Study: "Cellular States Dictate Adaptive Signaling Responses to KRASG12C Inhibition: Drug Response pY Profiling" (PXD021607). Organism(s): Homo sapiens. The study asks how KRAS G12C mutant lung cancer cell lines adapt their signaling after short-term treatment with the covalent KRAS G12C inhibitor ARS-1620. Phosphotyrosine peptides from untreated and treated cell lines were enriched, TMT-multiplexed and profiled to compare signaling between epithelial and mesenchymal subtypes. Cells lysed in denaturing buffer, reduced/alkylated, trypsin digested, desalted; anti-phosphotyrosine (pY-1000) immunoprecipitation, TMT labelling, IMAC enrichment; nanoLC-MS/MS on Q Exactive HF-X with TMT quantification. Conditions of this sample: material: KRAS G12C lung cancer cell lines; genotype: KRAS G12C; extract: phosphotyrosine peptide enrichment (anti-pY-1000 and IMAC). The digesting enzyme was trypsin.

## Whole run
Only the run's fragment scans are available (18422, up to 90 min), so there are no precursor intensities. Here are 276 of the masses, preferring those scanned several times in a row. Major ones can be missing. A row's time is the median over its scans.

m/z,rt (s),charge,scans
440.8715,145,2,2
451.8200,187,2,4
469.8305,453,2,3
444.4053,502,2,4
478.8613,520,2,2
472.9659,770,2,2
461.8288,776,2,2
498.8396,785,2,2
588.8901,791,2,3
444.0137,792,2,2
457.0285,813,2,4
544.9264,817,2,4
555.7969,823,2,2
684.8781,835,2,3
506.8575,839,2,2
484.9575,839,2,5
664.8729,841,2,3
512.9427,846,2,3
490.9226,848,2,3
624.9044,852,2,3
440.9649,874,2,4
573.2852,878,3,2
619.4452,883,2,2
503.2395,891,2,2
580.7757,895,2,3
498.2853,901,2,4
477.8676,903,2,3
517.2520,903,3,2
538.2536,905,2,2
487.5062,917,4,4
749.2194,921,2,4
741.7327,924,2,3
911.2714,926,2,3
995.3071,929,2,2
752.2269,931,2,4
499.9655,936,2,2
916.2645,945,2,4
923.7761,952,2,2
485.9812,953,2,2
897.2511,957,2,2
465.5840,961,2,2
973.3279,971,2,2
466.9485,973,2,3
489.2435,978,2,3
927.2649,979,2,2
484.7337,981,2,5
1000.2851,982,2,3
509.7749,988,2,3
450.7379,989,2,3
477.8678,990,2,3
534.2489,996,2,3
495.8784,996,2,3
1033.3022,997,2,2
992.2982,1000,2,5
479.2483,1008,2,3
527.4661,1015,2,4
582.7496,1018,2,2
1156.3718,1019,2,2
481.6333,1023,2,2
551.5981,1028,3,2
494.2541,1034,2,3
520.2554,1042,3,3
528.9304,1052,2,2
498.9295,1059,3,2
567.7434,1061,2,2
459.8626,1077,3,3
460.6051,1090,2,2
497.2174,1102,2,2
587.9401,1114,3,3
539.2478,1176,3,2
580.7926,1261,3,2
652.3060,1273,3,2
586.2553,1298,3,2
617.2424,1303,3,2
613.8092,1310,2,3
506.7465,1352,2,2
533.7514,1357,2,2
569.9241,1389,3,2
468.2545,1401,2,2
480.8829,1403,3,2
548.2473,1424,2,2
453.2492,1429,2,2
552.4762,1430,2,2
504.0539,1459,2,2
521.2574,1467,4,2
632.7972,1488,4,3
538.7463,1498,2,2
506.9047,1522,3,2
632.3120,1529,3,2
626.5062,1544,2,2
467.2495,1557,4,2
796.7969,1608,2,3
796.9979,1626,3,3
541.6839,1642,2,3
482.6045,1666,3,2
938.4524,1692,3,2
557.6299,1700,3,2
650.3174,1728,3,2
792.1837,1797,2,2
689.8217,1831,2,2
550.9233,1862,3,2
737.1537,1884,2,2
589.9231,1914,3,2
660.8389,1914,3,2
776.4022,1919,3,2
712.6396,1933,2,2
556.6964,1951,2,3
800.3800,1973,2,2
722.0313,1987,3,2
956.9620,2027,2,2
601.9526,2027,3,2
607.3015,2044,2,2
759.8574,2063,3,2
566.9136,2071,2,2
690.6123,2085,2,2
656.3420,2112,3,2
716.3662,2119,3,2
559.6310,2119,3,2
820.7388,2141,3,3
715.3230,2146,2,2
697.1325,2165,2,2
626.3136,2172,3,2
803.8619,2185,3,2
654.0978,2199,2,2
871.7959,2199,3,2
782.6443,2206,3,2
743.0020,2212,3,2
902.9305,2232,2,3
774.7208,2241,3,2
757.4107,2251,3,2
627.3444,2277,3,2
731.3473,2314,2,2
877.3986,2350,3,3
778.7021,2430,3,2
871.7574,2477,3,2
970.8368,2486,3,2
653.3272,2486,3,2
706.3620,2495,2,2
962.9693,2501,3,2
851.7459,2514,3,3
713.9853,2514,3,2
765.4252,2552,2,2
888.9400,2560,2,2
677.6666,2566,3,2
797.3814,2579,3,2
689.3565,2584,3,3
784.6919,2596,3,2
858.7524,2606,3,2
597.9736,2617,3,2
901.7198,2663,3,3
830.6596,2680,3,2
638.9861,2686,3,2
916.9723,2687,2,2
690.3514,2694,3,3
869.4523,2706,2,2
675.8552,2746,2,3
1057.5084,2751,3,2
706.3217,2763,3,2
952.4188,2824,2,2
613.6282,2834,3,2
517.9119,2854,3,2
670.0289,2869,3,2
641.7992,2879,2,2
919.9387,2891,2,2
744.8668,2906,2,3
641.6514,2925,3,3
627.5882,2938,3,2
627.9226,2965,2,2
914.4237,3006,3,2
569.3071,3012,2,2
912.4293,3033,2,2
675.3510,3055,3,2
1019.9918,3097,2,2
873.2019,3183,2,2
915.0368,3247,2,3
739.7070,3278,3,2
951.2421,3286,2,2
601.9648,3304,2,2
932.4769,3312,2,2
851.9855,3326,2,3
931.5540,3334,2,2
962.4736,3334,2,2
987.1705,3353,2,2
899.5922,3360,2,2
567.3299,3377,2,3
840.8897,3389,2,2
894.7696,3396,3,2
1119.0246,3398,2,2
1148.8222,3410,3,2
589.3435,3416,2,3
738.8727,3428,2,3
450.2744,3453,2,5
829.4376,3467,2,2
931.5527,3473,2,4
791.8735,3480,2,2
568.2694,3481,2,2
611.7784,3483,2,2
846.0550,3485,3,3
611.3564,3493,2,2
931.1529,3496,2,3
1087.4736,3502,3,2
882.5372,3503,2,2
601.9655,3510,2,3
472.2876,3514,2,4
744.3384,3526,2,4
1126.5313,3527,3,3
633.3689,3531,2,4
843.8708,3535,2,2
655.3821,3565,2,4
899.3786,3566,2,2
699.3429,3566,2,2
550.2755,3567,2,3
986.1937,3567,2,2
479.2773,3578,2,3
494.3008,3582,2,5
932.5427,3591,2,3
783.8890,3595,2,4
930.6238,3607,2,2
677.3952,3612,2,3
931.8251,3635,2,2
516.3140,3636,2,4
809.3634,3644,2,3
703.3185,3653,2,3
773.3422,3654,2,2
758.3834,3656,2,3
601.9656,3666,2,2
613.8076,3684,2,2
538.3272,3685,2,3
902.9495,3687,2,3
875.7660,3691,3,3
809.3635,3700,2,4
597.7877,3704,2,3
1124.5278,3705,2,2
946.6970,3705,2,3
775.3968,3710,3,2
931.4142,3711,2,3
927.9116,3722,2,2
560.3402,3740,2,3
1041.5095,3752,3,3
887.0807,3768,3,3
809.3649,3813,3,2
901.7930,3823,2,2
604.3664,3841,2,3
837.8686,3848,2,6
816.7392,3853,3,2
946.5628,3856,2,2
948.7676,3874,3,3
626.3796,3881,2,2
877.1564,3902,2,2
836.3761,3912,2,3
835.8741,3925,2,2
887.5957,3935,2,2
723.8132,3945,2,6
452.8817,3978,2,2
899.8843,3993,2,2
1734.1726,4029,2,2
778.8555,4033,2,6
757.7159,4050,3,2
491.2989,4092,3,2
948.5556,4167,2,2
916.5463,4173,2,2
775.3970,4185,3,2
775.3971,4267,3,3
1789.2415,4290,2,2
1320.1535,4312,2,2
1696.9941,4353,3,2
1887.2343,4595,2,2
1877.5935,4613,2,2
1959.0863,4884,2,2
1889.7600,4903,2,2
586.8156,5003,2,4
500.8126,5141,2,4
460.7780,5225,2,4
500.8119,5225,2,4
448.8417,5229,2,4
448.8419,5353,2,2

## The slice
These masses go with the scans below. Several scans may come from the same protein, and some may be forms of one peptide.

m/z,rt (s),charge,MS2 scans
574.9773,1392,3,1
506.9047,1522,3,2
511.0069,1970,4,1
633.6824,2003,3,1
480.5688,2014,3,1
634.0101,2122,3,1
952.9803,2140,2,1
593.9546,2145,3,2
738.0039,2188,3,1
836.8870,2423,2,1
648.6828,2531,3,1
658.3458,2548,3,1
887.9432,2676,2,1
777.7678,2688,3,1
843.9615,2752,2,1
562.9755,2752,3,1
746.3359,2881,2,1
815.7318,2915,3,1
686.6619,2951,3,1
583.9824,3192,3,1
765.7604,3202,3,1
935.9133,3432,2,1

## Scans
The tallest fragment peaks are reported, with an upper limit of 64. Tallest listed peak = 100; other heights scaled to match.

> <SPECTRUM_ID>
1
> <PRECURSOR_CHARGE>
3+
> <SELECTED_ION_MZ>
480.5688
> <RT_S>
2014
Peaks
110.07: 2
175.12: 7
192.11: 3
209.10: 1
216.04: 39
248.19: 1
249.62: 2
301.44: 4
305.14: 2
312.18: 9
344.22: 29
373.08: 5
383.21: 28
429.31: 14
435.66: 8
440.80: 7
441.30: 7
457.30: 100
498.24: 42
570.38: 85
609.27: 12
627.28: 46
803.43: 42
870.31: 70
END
Assigned peaks: 175.12 y1 +R | 312.18 y2 +H | 383.21 y3 +A | 192.11 y3++ | 498.24 y4 +D | 249.62 y4++ | 627.28 y5 +E | 870.31 y6 +Y[Phospho] | 435.66 y6++ | 457.30 b2 +[TMT6plex]-NL | 570.38 b3 +L | 609.27 y5-H2O | 305.14 y5-H2O++ | 429.31 a2 | 209.10 internal AH | 373.08 internal Y[Phospho]E | 110.07 immonium H | 216.04 immonium Y(ph)
Matches:
* [TMT6plex]-NLLY[Phospho]EDAHR	99%
Source protein: Rho guanine nucleotide exchange factor 10-like protein (ARHGEF10L, Q9HCE6)

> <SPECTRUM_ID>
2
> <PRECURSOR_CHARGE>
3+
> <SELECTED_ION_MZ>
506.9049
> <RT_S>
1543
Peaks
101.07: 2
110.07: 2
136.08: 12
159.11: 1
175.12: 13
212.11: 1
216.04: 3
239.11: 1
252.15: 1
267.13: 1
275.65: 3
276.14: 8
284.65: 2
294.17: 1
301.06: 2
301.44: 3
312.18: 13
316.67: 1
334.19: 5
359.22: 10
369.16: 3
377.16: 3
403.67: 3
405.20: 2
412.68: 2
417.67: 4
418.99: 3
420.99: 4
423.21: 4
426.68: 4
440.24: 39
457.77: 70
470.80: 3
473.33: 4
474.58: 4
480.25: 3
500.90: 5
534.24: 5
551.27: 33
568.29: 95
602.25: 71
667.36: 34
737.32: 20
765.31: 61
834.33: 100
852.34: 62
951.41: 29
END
Assigned peaks: 175.12 y1 +R | 312.18 y2 +H | 440.24 y3 +Q | 568.29 y4 +Q | 284.65 y4++ | 667.36 y5 +V | 334.19 y5++ | 359.22 b1 +[TMT6plex]-E | 602.25 b2 +Y[Phospho] | 765.31 b3 +Y | 852.34 b4 +S | 951.41 b5 +V | 294.17 y2-H2O | 423.21 y3-NH3 | 212.11 y3-NH3++ | 551.27 y4-NH3 | 276.14 y4-NH3++ | 834.33 b4-H2O | 737.32 a3 | 500.90 p-H2O+++ | 101.07 immonium Q | 110.07 immonium H | 136.08 immonium Y | 216.04 immonium Y(ph)
Matches:
* [TMT6plex]-EY[Phospho]YSVQQHR	98%
Source protein: Macrophage-stimulating protein receptor (MST1R, Q04912)

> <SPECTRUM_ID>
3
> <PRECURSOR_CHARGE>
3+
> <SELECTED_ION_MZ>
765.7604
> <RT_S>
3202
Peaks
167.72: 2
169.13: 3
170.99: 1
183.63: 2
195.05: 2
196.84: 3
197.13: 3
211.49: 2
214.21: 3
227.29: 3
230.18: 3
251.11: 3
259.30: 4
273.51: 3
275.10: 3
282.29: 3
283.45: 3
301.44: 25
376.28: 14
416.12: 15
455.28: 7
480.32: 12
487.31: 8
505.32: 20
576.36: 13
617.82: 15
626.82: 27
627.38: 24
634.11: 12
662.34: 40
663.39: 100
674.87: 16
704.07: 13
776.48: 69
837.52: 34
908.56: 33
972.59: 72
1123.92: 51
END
Assigned peaks: 376.28 y1 +K[TMT6plex] | 505.32 y2 +E | 576.36 y3 +A | 663.39 y4 +S | 776.48 y5 +I | 972.59 y7 +PV | 480.32 b2 +[TMT6plex]-IH | 627.38 b3 +F | 837.52 b5 +PL | 908.56 b6 +A | 626.82 b8++ +TY[Phospho] | 662.34 b9++ +A | 487.31 y2-H2O | 617.82 b8-H2O++ | 169.13 internal PV-CO | 197.13 internal PV | 416.12 internal ATY[Phospho]
Matches:
* [TMT6plex]-IHFPLATY[Phospho]APVISAEK[TMT6plex]	95%
Source protein: Tubulin alpha-1B chain (TUBA1B, P68363) (or a close relative)

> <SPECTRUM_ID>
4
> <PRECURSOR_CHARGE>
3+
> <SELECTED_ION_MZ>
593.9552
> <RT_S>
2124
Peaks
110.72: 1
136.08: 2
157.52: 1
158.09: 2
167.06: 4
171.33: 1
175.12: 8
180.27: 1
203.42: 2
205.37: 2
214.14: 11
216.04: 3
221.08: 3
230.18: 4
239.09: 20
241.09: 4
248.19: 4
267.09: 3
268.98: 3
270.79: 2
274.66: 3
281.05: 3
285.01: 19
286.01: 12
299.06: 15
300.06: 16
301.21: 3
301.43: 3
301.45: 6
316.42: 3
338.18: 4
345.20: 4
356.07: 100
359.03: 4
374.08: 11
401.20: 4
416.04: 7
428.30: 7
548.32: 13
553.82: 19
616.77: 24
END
Assigned peaks: 175.12 y1 +R | 338.18 y2 +Y | 548.32 y4 +PL | 274.66 y4++ | 616.77 b8++ | 158.09 y1-NH3 | 136.08 immonium Y | 216.04 immonium Y(ph)
Matches:
* [TMT6plex]-ARY[Phospho]EMASNPLYR	85%
Source protein: Integrin beta-5 (ITGB5, P18084)

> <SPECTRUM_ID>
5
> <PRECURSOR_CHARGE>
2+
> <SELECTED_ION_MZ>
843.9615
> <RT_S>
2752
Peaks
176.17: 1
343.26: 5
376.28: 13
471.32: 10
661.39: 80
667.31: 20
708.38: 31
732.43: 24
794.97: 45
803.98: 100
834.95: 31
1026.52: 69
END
Assigned peaks: 376.28 y1 +K[TMT6plex] | 661.39 y4 +PGM | 732.43 y5 +A | 343.26 b1 +[TMT6plex]-L | 471.32 b2 +Q | 1026.52 b6 | 794.97 p-H3PO4++ | 834.95 p-H2O++
Matches:
* [TMT6plex]-LQQY[Phospho]IAPGMK[TMT6plex]	99%
Source protein: Ephrin type-B receptor 3 (EPHB3, P54753)

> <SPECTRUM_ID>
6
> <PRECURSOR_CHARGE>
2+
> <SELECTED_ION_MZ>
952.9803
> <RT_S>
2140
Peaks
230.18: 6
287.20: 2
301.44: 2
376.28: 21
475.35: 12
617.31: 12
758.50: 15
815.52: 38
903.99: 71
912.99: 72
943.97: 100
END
Assigned peaks: 376.28 y1 +K[TMT6plex] | 475.35 y2 +V | 758.50 y5 +PSV | 815.52 y6 +G | 617.31 b4 | 903.99 p-H3PO4++ | 943.97 p-H2O++
Matches:
* [TMT6plex]-GSNEY[Phospho]TEGPSVVK[TMT6plex]	85%
Source protein: Protein sprouty homolog 1 (SPRY1, O43609)

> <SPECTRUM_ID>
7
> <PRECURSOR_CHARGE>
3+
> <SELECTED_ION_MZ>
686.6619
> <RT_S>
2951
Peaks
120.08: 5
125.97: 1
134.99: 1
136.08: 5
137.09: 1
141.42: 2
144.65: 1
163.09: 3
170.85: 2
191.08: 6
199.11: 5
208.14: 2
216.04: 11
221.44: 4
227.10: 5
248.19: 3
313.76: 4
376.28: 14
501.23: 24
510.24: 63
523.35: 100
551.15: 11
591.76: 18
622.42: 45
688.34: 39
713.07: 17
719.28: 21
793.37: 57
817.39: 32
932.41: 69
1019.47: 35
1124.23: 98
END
Assigned peaks: 376.28 y1 +K[TMT6plex] | 523.35 y2 +F | 622.42 y3 +V | 688.34 b5 | 817.39 b6 +E | 932.41 b7 +D | 120.08 immonium F | 136.08 immonium Y | 216.04 immonium Y(ph)
Matches:
* [TMT6plex]-GNGTEEDY[Phospho]NFVFK[TMT6plex]	99%
Source protein: Ras-related protein Rab-25 (RAB25, P57735)

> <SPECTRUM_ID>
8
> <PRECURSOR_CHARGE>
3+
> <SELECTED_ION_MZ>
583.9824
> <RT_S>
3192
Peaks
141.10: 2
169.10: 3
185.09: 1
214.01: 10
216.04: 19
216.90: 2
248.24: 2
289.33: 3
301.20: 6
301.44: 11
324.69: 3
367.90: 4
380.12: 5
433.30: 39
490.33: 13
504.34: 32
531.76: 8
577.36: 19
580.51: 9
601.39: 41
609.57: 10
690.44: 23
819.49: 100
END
Assigned peaks: 433.30 y2 +GK[TMT6plex] | 504.34 y3 +A | 601.39 y4 +P | 301.20 y4++ | 490.33 b2 +[TMT6plex]-FL | 577.36 b3 +S | 690.44 b4 +L | 819.49 b5 +E | 141.10 internal PA-CO | 169.10 internal PA | 185.09 internal SP | 216.04 immonium Y(ph)
Matches:
* [TMT6plex]-FLSLEY[Phospho]SPAGK[TMT6plex]	75%
* [TMT6plex]-FLSLEYS[Phospho]PAGK[TMT6plex]	25%
The doubt is over which residue is modified.
Source protein: Rho GTPase-activating protein 39 (ARHGAP39, Q9C0H5)

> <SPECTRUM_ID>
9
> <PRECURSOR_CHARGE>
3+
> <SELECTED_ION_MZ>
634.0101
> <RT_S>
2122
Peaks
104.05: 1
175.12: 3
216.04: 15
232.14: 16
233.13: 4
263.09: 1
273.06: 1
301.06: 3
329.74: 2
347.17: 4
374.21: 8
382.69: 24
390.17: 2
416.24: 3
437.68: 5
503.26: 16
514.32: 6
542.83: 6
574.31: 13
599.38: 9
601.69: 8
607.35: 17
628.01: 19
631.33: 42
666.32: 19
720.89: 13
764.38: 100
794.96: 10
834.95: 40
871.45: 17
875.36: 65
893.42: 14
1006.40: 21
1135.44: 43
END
Assigned peaks: 175.12 y1 +R | 232.14 y2 +G | 347.17 y3 +N[Deamidated] | 329.74 b2++ +[TMT6plex]-AK[TMT6plex] | 514.32 b6++ | 542.83 b7++ +G | 599.38 b8++ +I | 720.89 b9++ +Y[Phospho] | 834.95 b11++ +IN[Deamidated] | 628.01 p-H2O+++ | 216.04 immonium Y(ph)
Matches:
* [TMT6plex]-AK[TMT6plex]PTGNGIY[Phospho]IN[Deamidated]GR	70%
Source protein: Nectin-4 (NECTIN4, Q96NY8), if the peptide is right

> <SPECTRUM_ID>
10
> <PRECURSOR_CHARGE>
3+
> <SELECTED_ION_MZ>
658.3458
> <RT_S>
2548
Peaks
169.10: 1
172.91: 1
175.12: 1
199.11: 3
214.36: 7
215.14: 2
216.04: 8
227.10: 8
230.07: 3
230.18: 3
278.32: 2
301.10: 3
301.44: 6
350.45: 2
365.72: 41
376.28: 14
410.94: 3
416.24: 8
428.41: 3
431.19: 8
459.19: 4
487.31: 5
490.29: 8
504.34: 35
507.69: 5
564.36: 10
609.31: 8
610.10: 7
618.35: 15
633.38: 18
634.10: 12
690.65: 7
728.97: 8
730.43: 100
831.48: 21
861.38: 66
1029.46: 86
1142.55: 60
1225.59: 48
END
Assigned peaks: 376.28 y1 +K[TMT6plex] | 504.34 y2 +Q | 633.38 y3 +E | 730.43 y4 +P | 365.72 y4++ | 831.48 y5 +T | 416.24 y5++ | 490.29 b2 +[TMT6plex]-PY | 618.35 b3 +Q | 861.38 b4 +Y[Phospho] | 1029.46 b6 +PA | 1142.55 b7 +L | 487.31 y2-NH3 | 1225.59 b8-H2O | 169.10 internal PA | 199.11 internal TP | 215.14 internal LT | 227.10 internal PE | 216.04 immonium Y(ph)
Matches:
* [TMT6plex]-PYQY[Phospho]PALTPEQK[TMT6plex]	99%
Source protein: Fructose-bisphosphate aldolase A (ALDOA, P04075)

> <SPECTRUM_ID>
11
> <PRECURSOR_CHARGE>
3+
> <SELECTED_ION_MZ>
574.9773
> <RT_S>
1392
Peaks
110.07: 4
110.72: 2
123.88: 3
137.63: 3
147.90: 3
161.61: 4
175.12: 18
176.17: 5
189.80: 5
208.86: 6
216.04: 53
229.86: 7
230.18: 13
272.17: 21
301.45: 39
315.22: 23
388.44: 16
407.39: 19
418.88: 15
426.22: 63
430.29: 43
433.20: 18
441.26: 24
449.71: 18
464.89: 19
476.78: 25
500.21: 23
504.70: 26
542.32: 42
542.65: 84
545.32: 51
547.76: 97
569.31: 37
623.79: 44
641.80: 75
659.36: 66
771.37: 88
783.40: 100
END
Assigned peaks: 175.12 y1 +R | 272.17 y2 +P | 315.22 y3++ +K[TMT6plex] | 441.26 y5++ +HD | 476.78 y6++ +A | 771.37 b4 | 542.32 p-H3PO4+++ | 569.31 p-NH3+++ | 110.07 immonium H | 216.04 immonium Y(ph)
Matches:
* [TMT6plex]-Y[Phospho]VAQAHDK[TMT6plex]PR	45%
Source protein: Heat shock protein 75 kDa, mitochondrial (TRAP1, Q12931), if the peptide is right

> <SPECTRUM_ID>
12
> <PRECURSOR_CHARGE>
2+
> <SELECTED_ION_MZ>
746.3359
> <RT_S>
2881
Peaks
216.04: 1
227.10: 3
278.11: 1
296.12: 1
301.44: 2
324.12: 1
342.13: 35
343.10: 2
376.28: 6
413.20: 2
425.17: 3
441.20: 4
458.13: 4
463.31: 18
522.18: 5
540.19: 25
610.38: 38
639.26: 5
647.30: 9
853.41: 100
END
Assigned peaks: none
Matches: none found

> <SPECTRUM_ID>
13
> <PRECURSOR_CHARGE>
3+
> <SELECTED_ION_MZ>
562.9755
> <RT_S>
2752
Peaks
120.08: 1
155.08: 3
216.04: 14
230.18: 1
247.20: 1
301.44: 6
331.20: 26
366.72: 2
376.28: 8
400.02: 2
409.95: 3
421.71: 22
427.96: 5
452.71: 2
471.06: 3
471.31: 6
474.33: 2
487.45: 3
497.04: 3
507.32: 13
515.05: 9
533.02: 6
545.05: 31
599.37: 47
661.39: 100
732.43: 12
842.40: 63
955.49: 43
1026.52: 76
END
Same neutral mass as scan 5, in a different charge state and at about the same time. Recurring here: scan 5's b2, b6, y1, y4 and y5.
Assigned peaks: 376.28 y1 +K[TMT6plex] | 507.32 y2 +M | 661.39 y4 +PG | 331.20 y4++ | 732.43 y5 +A | 366.72 y5++ | 471.31 b2 +[TMT6plex]-LQ | 599.37 b3 +Q | 842.40 b4 +Y[Phospho] | 955.49 b5 +I | 1026.52 b6 +A | 155.08 internal PG | 216.04 immonium Y(ph)
Matches:
* [TMT6plex]-LQQY[Phospho]IAPGMK[TMT6plex]	99%
Source protein: Ephrin type-B receptor 3 (EPHB3, P54753)

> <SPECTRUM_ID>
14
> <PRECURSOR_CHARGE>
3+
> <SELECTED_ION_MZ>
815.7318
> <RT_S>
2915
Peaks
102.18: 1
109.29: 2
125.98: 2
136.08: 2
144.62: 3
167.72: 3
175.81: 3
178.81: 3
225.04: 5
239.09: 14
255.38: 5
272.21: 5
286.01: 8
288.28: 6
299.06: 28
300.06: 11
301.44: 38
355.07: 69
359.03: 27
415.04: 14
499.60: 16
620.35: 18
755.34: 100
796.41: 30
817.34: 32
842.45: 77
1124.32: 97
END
Assigned peaks: 842.45 y7 | 796.41 y15++ | 755.34 b4 | 136.08 immonium Y
Matches:
* [TMT6plex]-Y[Phospho]APNPGGGSYSLQPSPC[Carbamidomethyl]LLR isolated at M+2	40%
Source protein: Rho GTPase-activating protein 39 (ARHGAP39, Q9C0H5), if the peptide is right

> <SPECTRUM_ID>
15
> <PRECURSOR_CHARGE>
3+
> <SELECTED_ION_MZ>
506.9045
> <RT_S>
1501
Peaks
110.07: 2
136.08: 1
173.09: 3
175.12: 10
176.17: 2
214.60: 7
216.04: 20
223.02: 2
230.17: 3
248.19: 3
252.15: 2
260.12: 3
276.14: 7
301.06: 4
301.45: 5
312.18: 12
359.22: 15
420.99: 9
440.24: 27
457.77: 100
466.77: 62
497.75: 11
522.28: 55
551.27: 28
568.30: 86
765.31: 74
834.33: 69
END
Same precursor as scan 2. A modification may sit on another residue here, which would move the fragments between the two sites. Recurring here: that scan's b1, b3, y1, y2, y3 and y4.
Assigned peaks: 175.12 y1 +R | 312.18 y2 +H | 440.24 y3 +Q | 568.30 y4 +Q | 359.22 b1 +[TMT6plex]-E | 522.28 b2 +Y | 765.31 b3 +Y[Phospho] | 551.27 y4-NH3 | 276.14 y4-NH3++ | 834.33 b4-H2O | 110.07 immonium H | 136.08 immonium Y | 216.04 immonium Y(ph) | 230.17 cleaved tag
Matches:
* [TMT6plex]-EYY[Phospho]SVQQHR	95%
Source protein: Macrophage-stimulating protein receptor (MST1R, Q04912)

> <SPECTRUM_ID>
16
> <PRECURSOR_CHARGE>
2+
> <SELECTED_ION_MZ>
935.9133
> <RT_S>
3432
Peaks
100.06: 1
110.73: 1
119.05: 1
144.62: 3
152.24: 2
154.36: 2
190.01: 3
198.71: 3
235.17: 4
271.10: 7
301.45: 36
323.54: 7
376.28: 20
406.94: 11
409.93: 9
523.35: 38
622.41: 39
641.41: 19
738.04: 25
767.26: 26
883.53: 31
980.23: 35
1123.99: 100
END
Against scan 7, this peptide measures about 187.15 Da lighter. Recurring here: that scan's y1, y2 and y3.
Assigned peaks: 376.28 y1 +K[TMT6plex] | 523.35 y2 +F | 622.41 y3 +V | 883.53 y5 +NF | 271.10 b3 +[Acetyl]-GNG
Matches:
* [Acetyl]-GNGTEEDY[Phospho]NFVFK[TMT6plex]	85%
* [Acetyl]-GNGT[Phospho]EEDYNFVFK[TMT6plex]	5%
The doubt is over which residue is modified.
Source protein: Ras-related protein Rab-25 (RAB25, P57735)

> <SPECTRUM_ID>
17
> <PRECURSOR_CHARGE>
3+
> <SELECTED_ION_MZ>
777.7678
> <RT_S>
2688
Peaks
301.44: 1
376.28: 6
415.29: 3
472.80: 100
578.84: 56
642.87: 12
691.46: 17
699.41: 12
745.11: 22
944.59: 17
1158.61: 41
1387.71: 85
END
Assigned peaks: 376.28 y1 +K[TMT6plex] | 691.46 y4 +TTL | 1387.71 y9 | 415.29 b3++ +[TMT6plex]-ELK[TMT6plex] | 944.59 b4 +D | 472.80 b4++ | 578.84 b6++ +PD | 642.87 b7++ +Q | 699.41 b8++ +L | 1158.61 y7-NH3 | 745.11 p-H3PO4+++
Matches:
* [TMT6plex]-ELK[TMT6plex]DPDQLY[Phospho]TTLK[TMT6plex]	99%
Source protein: Histone acetyltransferase KAT2A (KAT2A, Q92830)

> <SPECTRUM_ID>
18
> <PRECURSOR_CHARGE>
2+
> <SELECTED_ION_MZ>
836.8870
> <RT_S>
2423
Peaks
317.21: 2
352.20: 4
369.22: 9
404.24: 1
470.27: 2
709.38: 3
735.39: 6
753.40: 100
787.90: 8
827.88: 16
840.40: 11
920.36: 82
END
Assigned peaks: 369.22 y3 +PPR | 470.27 y4 +T | 753.40 y6 +PW | 920.36 b6 | 352.20 y3-NH3 | 735.39 y6-H2O | 787.90 p-H3PO4++ | 827.88 p-H2O++
Matches:
* [TMT6plex]-SSSY[Phospho]ADPWTPPR	85%
Source protein: Isoform 3 of Actin-binding LIM protein 3 (ABLIM3, O94929-3) (or a close relative)

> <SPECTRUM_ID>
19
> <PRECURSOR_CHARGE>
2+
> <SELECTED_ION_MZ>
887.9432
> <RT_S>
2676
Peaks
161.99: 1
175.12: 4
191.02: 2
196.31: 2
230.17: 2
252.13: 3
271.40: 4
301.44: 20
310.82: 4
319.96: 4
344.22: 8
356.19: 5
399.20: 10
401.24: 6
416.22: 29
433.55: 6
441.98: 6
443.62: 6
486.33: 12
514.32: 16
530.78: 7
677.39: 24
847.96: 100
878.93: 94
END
Assigned peaks: 175.12 y1 +R | 416.22 y4 +PGS | 344.22 b1 +[TMT6plex]-N | 401.24 b2 +G | 514.32 b3 +L | 677.39 b4 +Y | 399.20 y4-NH3 | 486.33 a3 | 878.93 p-H2O++
Matches:
* [TMT6plex]-NGLYPAY[Phospho]TGLPGSR	75%
* [TMT6plex]-NGLYPAYT[Phospho]GLPGSR	15%
The doubt is over which residue is modified.
Source protein: Protein HEG homolog 1 (HEG1, Q9ULI3)

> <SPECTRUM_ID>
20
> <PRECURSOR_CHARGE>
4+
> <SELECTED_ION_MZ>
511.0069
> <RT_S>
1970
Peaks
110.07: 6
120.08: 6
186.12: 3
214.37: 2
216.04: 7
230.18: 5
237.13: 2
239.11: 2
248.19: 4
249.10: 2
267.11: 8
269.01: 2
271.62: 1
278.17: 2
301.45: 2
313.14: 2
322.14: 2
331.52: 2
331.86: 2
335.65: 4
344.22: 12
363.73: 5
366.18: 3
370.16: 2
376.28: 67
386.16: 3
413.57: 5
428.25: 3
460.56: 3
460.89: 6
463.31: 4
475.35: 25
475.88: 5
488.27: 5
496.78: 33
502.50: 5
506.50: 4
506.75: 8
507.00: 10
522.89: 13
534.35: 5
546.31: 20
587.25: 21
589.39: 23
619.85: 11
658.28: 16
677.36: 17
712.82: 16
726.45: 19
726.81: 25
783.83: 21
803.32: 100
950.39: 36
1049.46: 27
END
Assigned peaks: 376.28 y1 +K[TMT6plex] | 475.35 y2 +V | 589.39 y3 +N | 726.45 y4 +H | 363.73 y4++ | 428.25 y5++ +E | 496.78 y6++ +H | 331.52 y6+++ | 546.31 y7++ +V | 619.85 y8++ +F | 413.57 y8+++ | 677.36 y9++ +D | 344.22 b1 +[TMT6plex]-N | 587.25 b2 +Y[Phospho] | 803.32 b4 +TD | 950.39 b5 +F | 1049.46 b6 +V | 658.28 b8++ +HE | 726.81 b9++ +H | 783.83 b10++ +N | 522.89 b10+++ | 488.27 y6-NH3++ | 506.50 p-H2O++++ | 506.75 p-NH3++++ | 237.13 internal VH | 239.11 internal HE-CO | 249.10 internal HE-H2O | 267.11 internal HE | 366.18 internal VHE | 110.07 immonium H | 120.08 immonium F | 216.04 immonium Y(ph) | 331.86 y6+++ 13C | 507.00 p-NH3++++ 13C
Matches:
* [TMT6plex]-NY[Phospho]TDFVHEHNVK[TMT6plex]	99%
Source protein: Isoform 2 of Band 4.1-like protein 5 (EPB41L5, Q9HCM4-2)

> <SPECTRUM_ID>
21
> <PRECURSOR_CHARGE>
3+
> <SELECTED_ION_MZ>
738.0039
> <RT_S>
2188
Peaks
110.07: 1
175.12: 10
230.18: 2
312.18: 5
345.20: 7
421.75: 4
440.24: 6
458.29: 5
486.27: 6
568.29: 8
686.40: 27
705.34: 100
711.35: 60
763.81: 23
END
Assigned peaks: 175.12 y1 +R | 312.18 y2 +H | 440.24 y3 +Q | 568.29 y4 +Q | 345.20 b1 +[TMT6plex]-D | 458.29 b2 +I | 686.40 b4 +LD | 421.75 b5++ +R | 486.27 b6++ +E | 763.81 b9-H2O++ | 110.07 immonium H
Matches:
* [TMT6plex]-DILDREY[Phospho]Y[Phospho]SVQQHR isolated at M+1	60%
* [TMT6plex]-DILDREYY[Phospho]S[Phospho]VQQHR isolated at M+1	20%
* [TMT6plex]-DILDREY[Phospho]YS[Phospho]VQQHR isolated at M+1	20%
The doubt is over which residue is modified.
Source protein: Macrophage-stimulating protein receptor (MST1R, Q04912)

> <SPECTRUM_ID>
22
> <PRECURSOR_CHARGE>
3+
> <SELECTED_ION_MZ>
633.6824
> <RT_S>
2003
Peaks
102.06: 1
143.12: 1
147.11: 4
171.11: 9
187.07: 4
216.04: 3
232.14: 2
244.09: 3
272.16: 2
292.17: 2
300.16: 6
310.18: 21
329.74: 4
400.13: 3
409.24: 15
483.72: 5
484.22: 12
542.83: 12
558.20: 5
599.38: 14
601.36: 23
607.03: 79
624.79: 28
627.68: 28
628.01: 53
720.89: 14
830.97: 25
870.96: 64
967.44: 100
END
Assigned peaks: 232.14 y2 +GR | 329.74 b2++ +[TMT6plex]-AK[TMT6plex] | 542.83 b7++ | 599.38 b8++ +I | 720.89 b9++ +Y[Phospho] | 627.68 p-H2O+++ | 628.01 p-NH3+++ | 216.04 immonium Y(ph)
Matches:
* [TMT6plex]-AK[TMT6plex]PTGNGIY[Phospho]INGR	90%
Source protein: Nectin-4 (NECTIN4, Q96NY8)

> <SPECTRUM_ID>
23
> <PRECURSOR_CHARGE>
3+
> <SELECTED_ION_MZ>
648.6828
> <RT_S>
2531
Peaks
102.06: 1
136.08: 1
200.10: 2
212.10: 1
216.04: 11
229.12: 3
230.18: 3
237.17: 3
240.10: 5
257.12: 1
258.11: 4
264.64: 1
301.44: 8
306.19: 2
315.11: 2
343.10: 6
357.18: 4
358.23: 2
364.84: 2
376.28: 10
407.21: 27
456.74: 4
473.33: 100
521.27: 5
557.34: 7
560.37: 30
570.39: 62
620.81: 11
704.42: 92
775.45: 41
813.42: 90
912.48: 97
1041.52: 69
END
Assigned peaks: 376.28 y1 +K[TMT6plex] | 473.33 y2 +P | 237.17 y2++ | 560.37 y3 +S | 704.42 y5 +GS | 775.45 y6 +A | 358.23 b1 +[TMT6plex]-Q | 570.39 b3 +LV | 813.42 b4 +Y[Phospho] | 912.48 b5 +V | 1041.52 b6 +E | 200.10 internal QA | 229.12 internal VE | 240.10 internal EQ-H2O | 258.11 internal EQ | 357.18 internal VEQ | 102.06 immonium E | 136.08 immonium Y | 216.04 immonium Y(ph)
Matches:
* [TMT6plex]-QLVY[Phospho]VEQAGSSPK[TMT6plex]	99%
Source protein: Rho GTPase-activating protein 39 (ARHGAP39, Q9C0H5)

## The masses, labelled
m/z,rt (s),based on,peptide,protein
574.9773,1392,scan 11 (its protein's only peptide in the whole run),[TMT6plex]-Y[Phospho]VAQAHDK[TMT6plex]PR (only a guess),"TRAP1, if the peptide is right (rests on one peptide)"
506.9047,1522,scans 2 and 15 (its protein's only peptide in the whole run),[TMT6plex]-EY[Phospho]YSVQQHR,MST1R (rests on one peptide)
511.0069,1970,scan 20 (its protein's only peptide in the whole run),[TMT6plex]-NY[Phospho]TDFVHEHNVK[TMT6plex],EPB41L5 (rests on one peptide)
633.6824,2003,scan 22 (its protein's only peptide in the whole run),[TMT6plex]-AK[TMT6plex]PTGNGIY[Phospho]INGR,NECTIN4 (rests on one peptide)
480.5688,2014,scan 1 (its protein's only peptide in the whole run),[TMT6plex]-NLLY[Phospho]EDAHR,ARHGEF10L (rests on one peptide)
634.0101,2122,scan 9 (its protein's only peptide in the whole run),[TMT6plex]-AK[TMT6plex]PTGNGIY[Phospho]IN[Deamidated]GR (uncertain),"NECTIN4, if the peptide is right (rests on one peptide)"
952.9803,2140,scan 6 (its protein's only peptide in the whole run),[TMT6plex]-GSNEY[Phospho]TEGPSVVK[TMT6plex],SPRY1 (rests on one peptide)
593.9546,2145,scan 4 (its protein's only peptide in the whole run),[TMT6plex]-ARY[Phospho]EMASNPLYR,ITGB5 (rests on one peptide)
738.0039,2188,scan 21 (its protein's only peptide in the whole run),[TMT6plex]-DILDREY[Phospho]Y[Phospho]SVQQHR isolated at M+1 (site uncertain),MST1R (rests on one peptide)
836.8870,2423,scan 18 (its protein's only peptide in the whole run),[TMT6plex]-SSSY[Phospho]ADPWTPPR,ABLIM3 (or a close relative) (rests on one peptide)
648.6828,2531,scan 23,[TMT6plex]-QLVY[Phospho]VEQAGSSPK[TMT6plex],ARHGAP39
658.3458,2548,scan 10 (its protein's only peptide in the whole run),[TMT6plex]-PYQY[Phospho]PALTPEQK[TMT6plex],ALDOA (rests on one peptide)
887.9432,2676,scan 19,[TMT6plex]-NGLYPAY[Phospho]TGLPGSR (site uncertain),HEG1
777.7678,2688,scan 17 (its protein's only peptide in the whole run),[TMT6plex]-ELK[TMT6plex]DPDQLY[Phospho]TTLK[TMT6plex],KAT2A (rests on one peptide)
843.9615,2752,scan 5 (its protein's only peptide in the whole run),[TMT6plex]-LQQY[Phospho]IAPGMK[TMT6plex],EPHB3 (rests on one peptide)
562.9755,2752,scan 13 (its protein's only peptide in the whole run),[TMT6plex]-LQQY[Phospho]IAPGMK[TMT6plex],EPHB3 (rests on one peptide)
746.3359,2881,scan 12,unknown,-
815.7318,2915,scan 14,[TMT6plex]-Y[Phospho]APNPGGGSYSLQPSPC[Carbamidomethyl]LLR isolated at M+2 (only a guess),"ARHGAP39, if the peptide is right"
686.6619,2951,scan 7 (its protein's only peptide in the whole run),[TMT6plex]-GNGTEEDY[Phospho]NFVFK[TMT6plex],RAB25 (rests on one peptide)
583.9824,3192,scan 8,[TMT6plex]-FLSLEY[Phospho]SPAGK[TMT6plex] (site uncertain),ARHGAP39
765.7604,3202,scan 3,[TMT6plex]-IHFPLATY[Phospho]APVISAEK[TMT6plex],TUBA1B (or a close relative)
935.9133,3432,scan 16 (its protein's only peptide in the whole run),[Acetyl]-GNGTEEDY[Phospho]NFVFK[TMT6plex] (site uncertain),RAB25 (rests on one peptide)

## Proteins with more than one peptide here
- Scans 2, 15 and 21: 2 peptides of Macrophage-stimulating protein receptor (MST1R, Q04912). These scans cover residues 1232-1245 of its 1400 residues.
- Scans 8 and 23: 2 peptides of Rho GTPase-activating protein 39 (ARHGAP39, Q9C0H5). These scans cover residues 382-392 and 397-409 of its 1083 residues. Scan 14 may belong here too.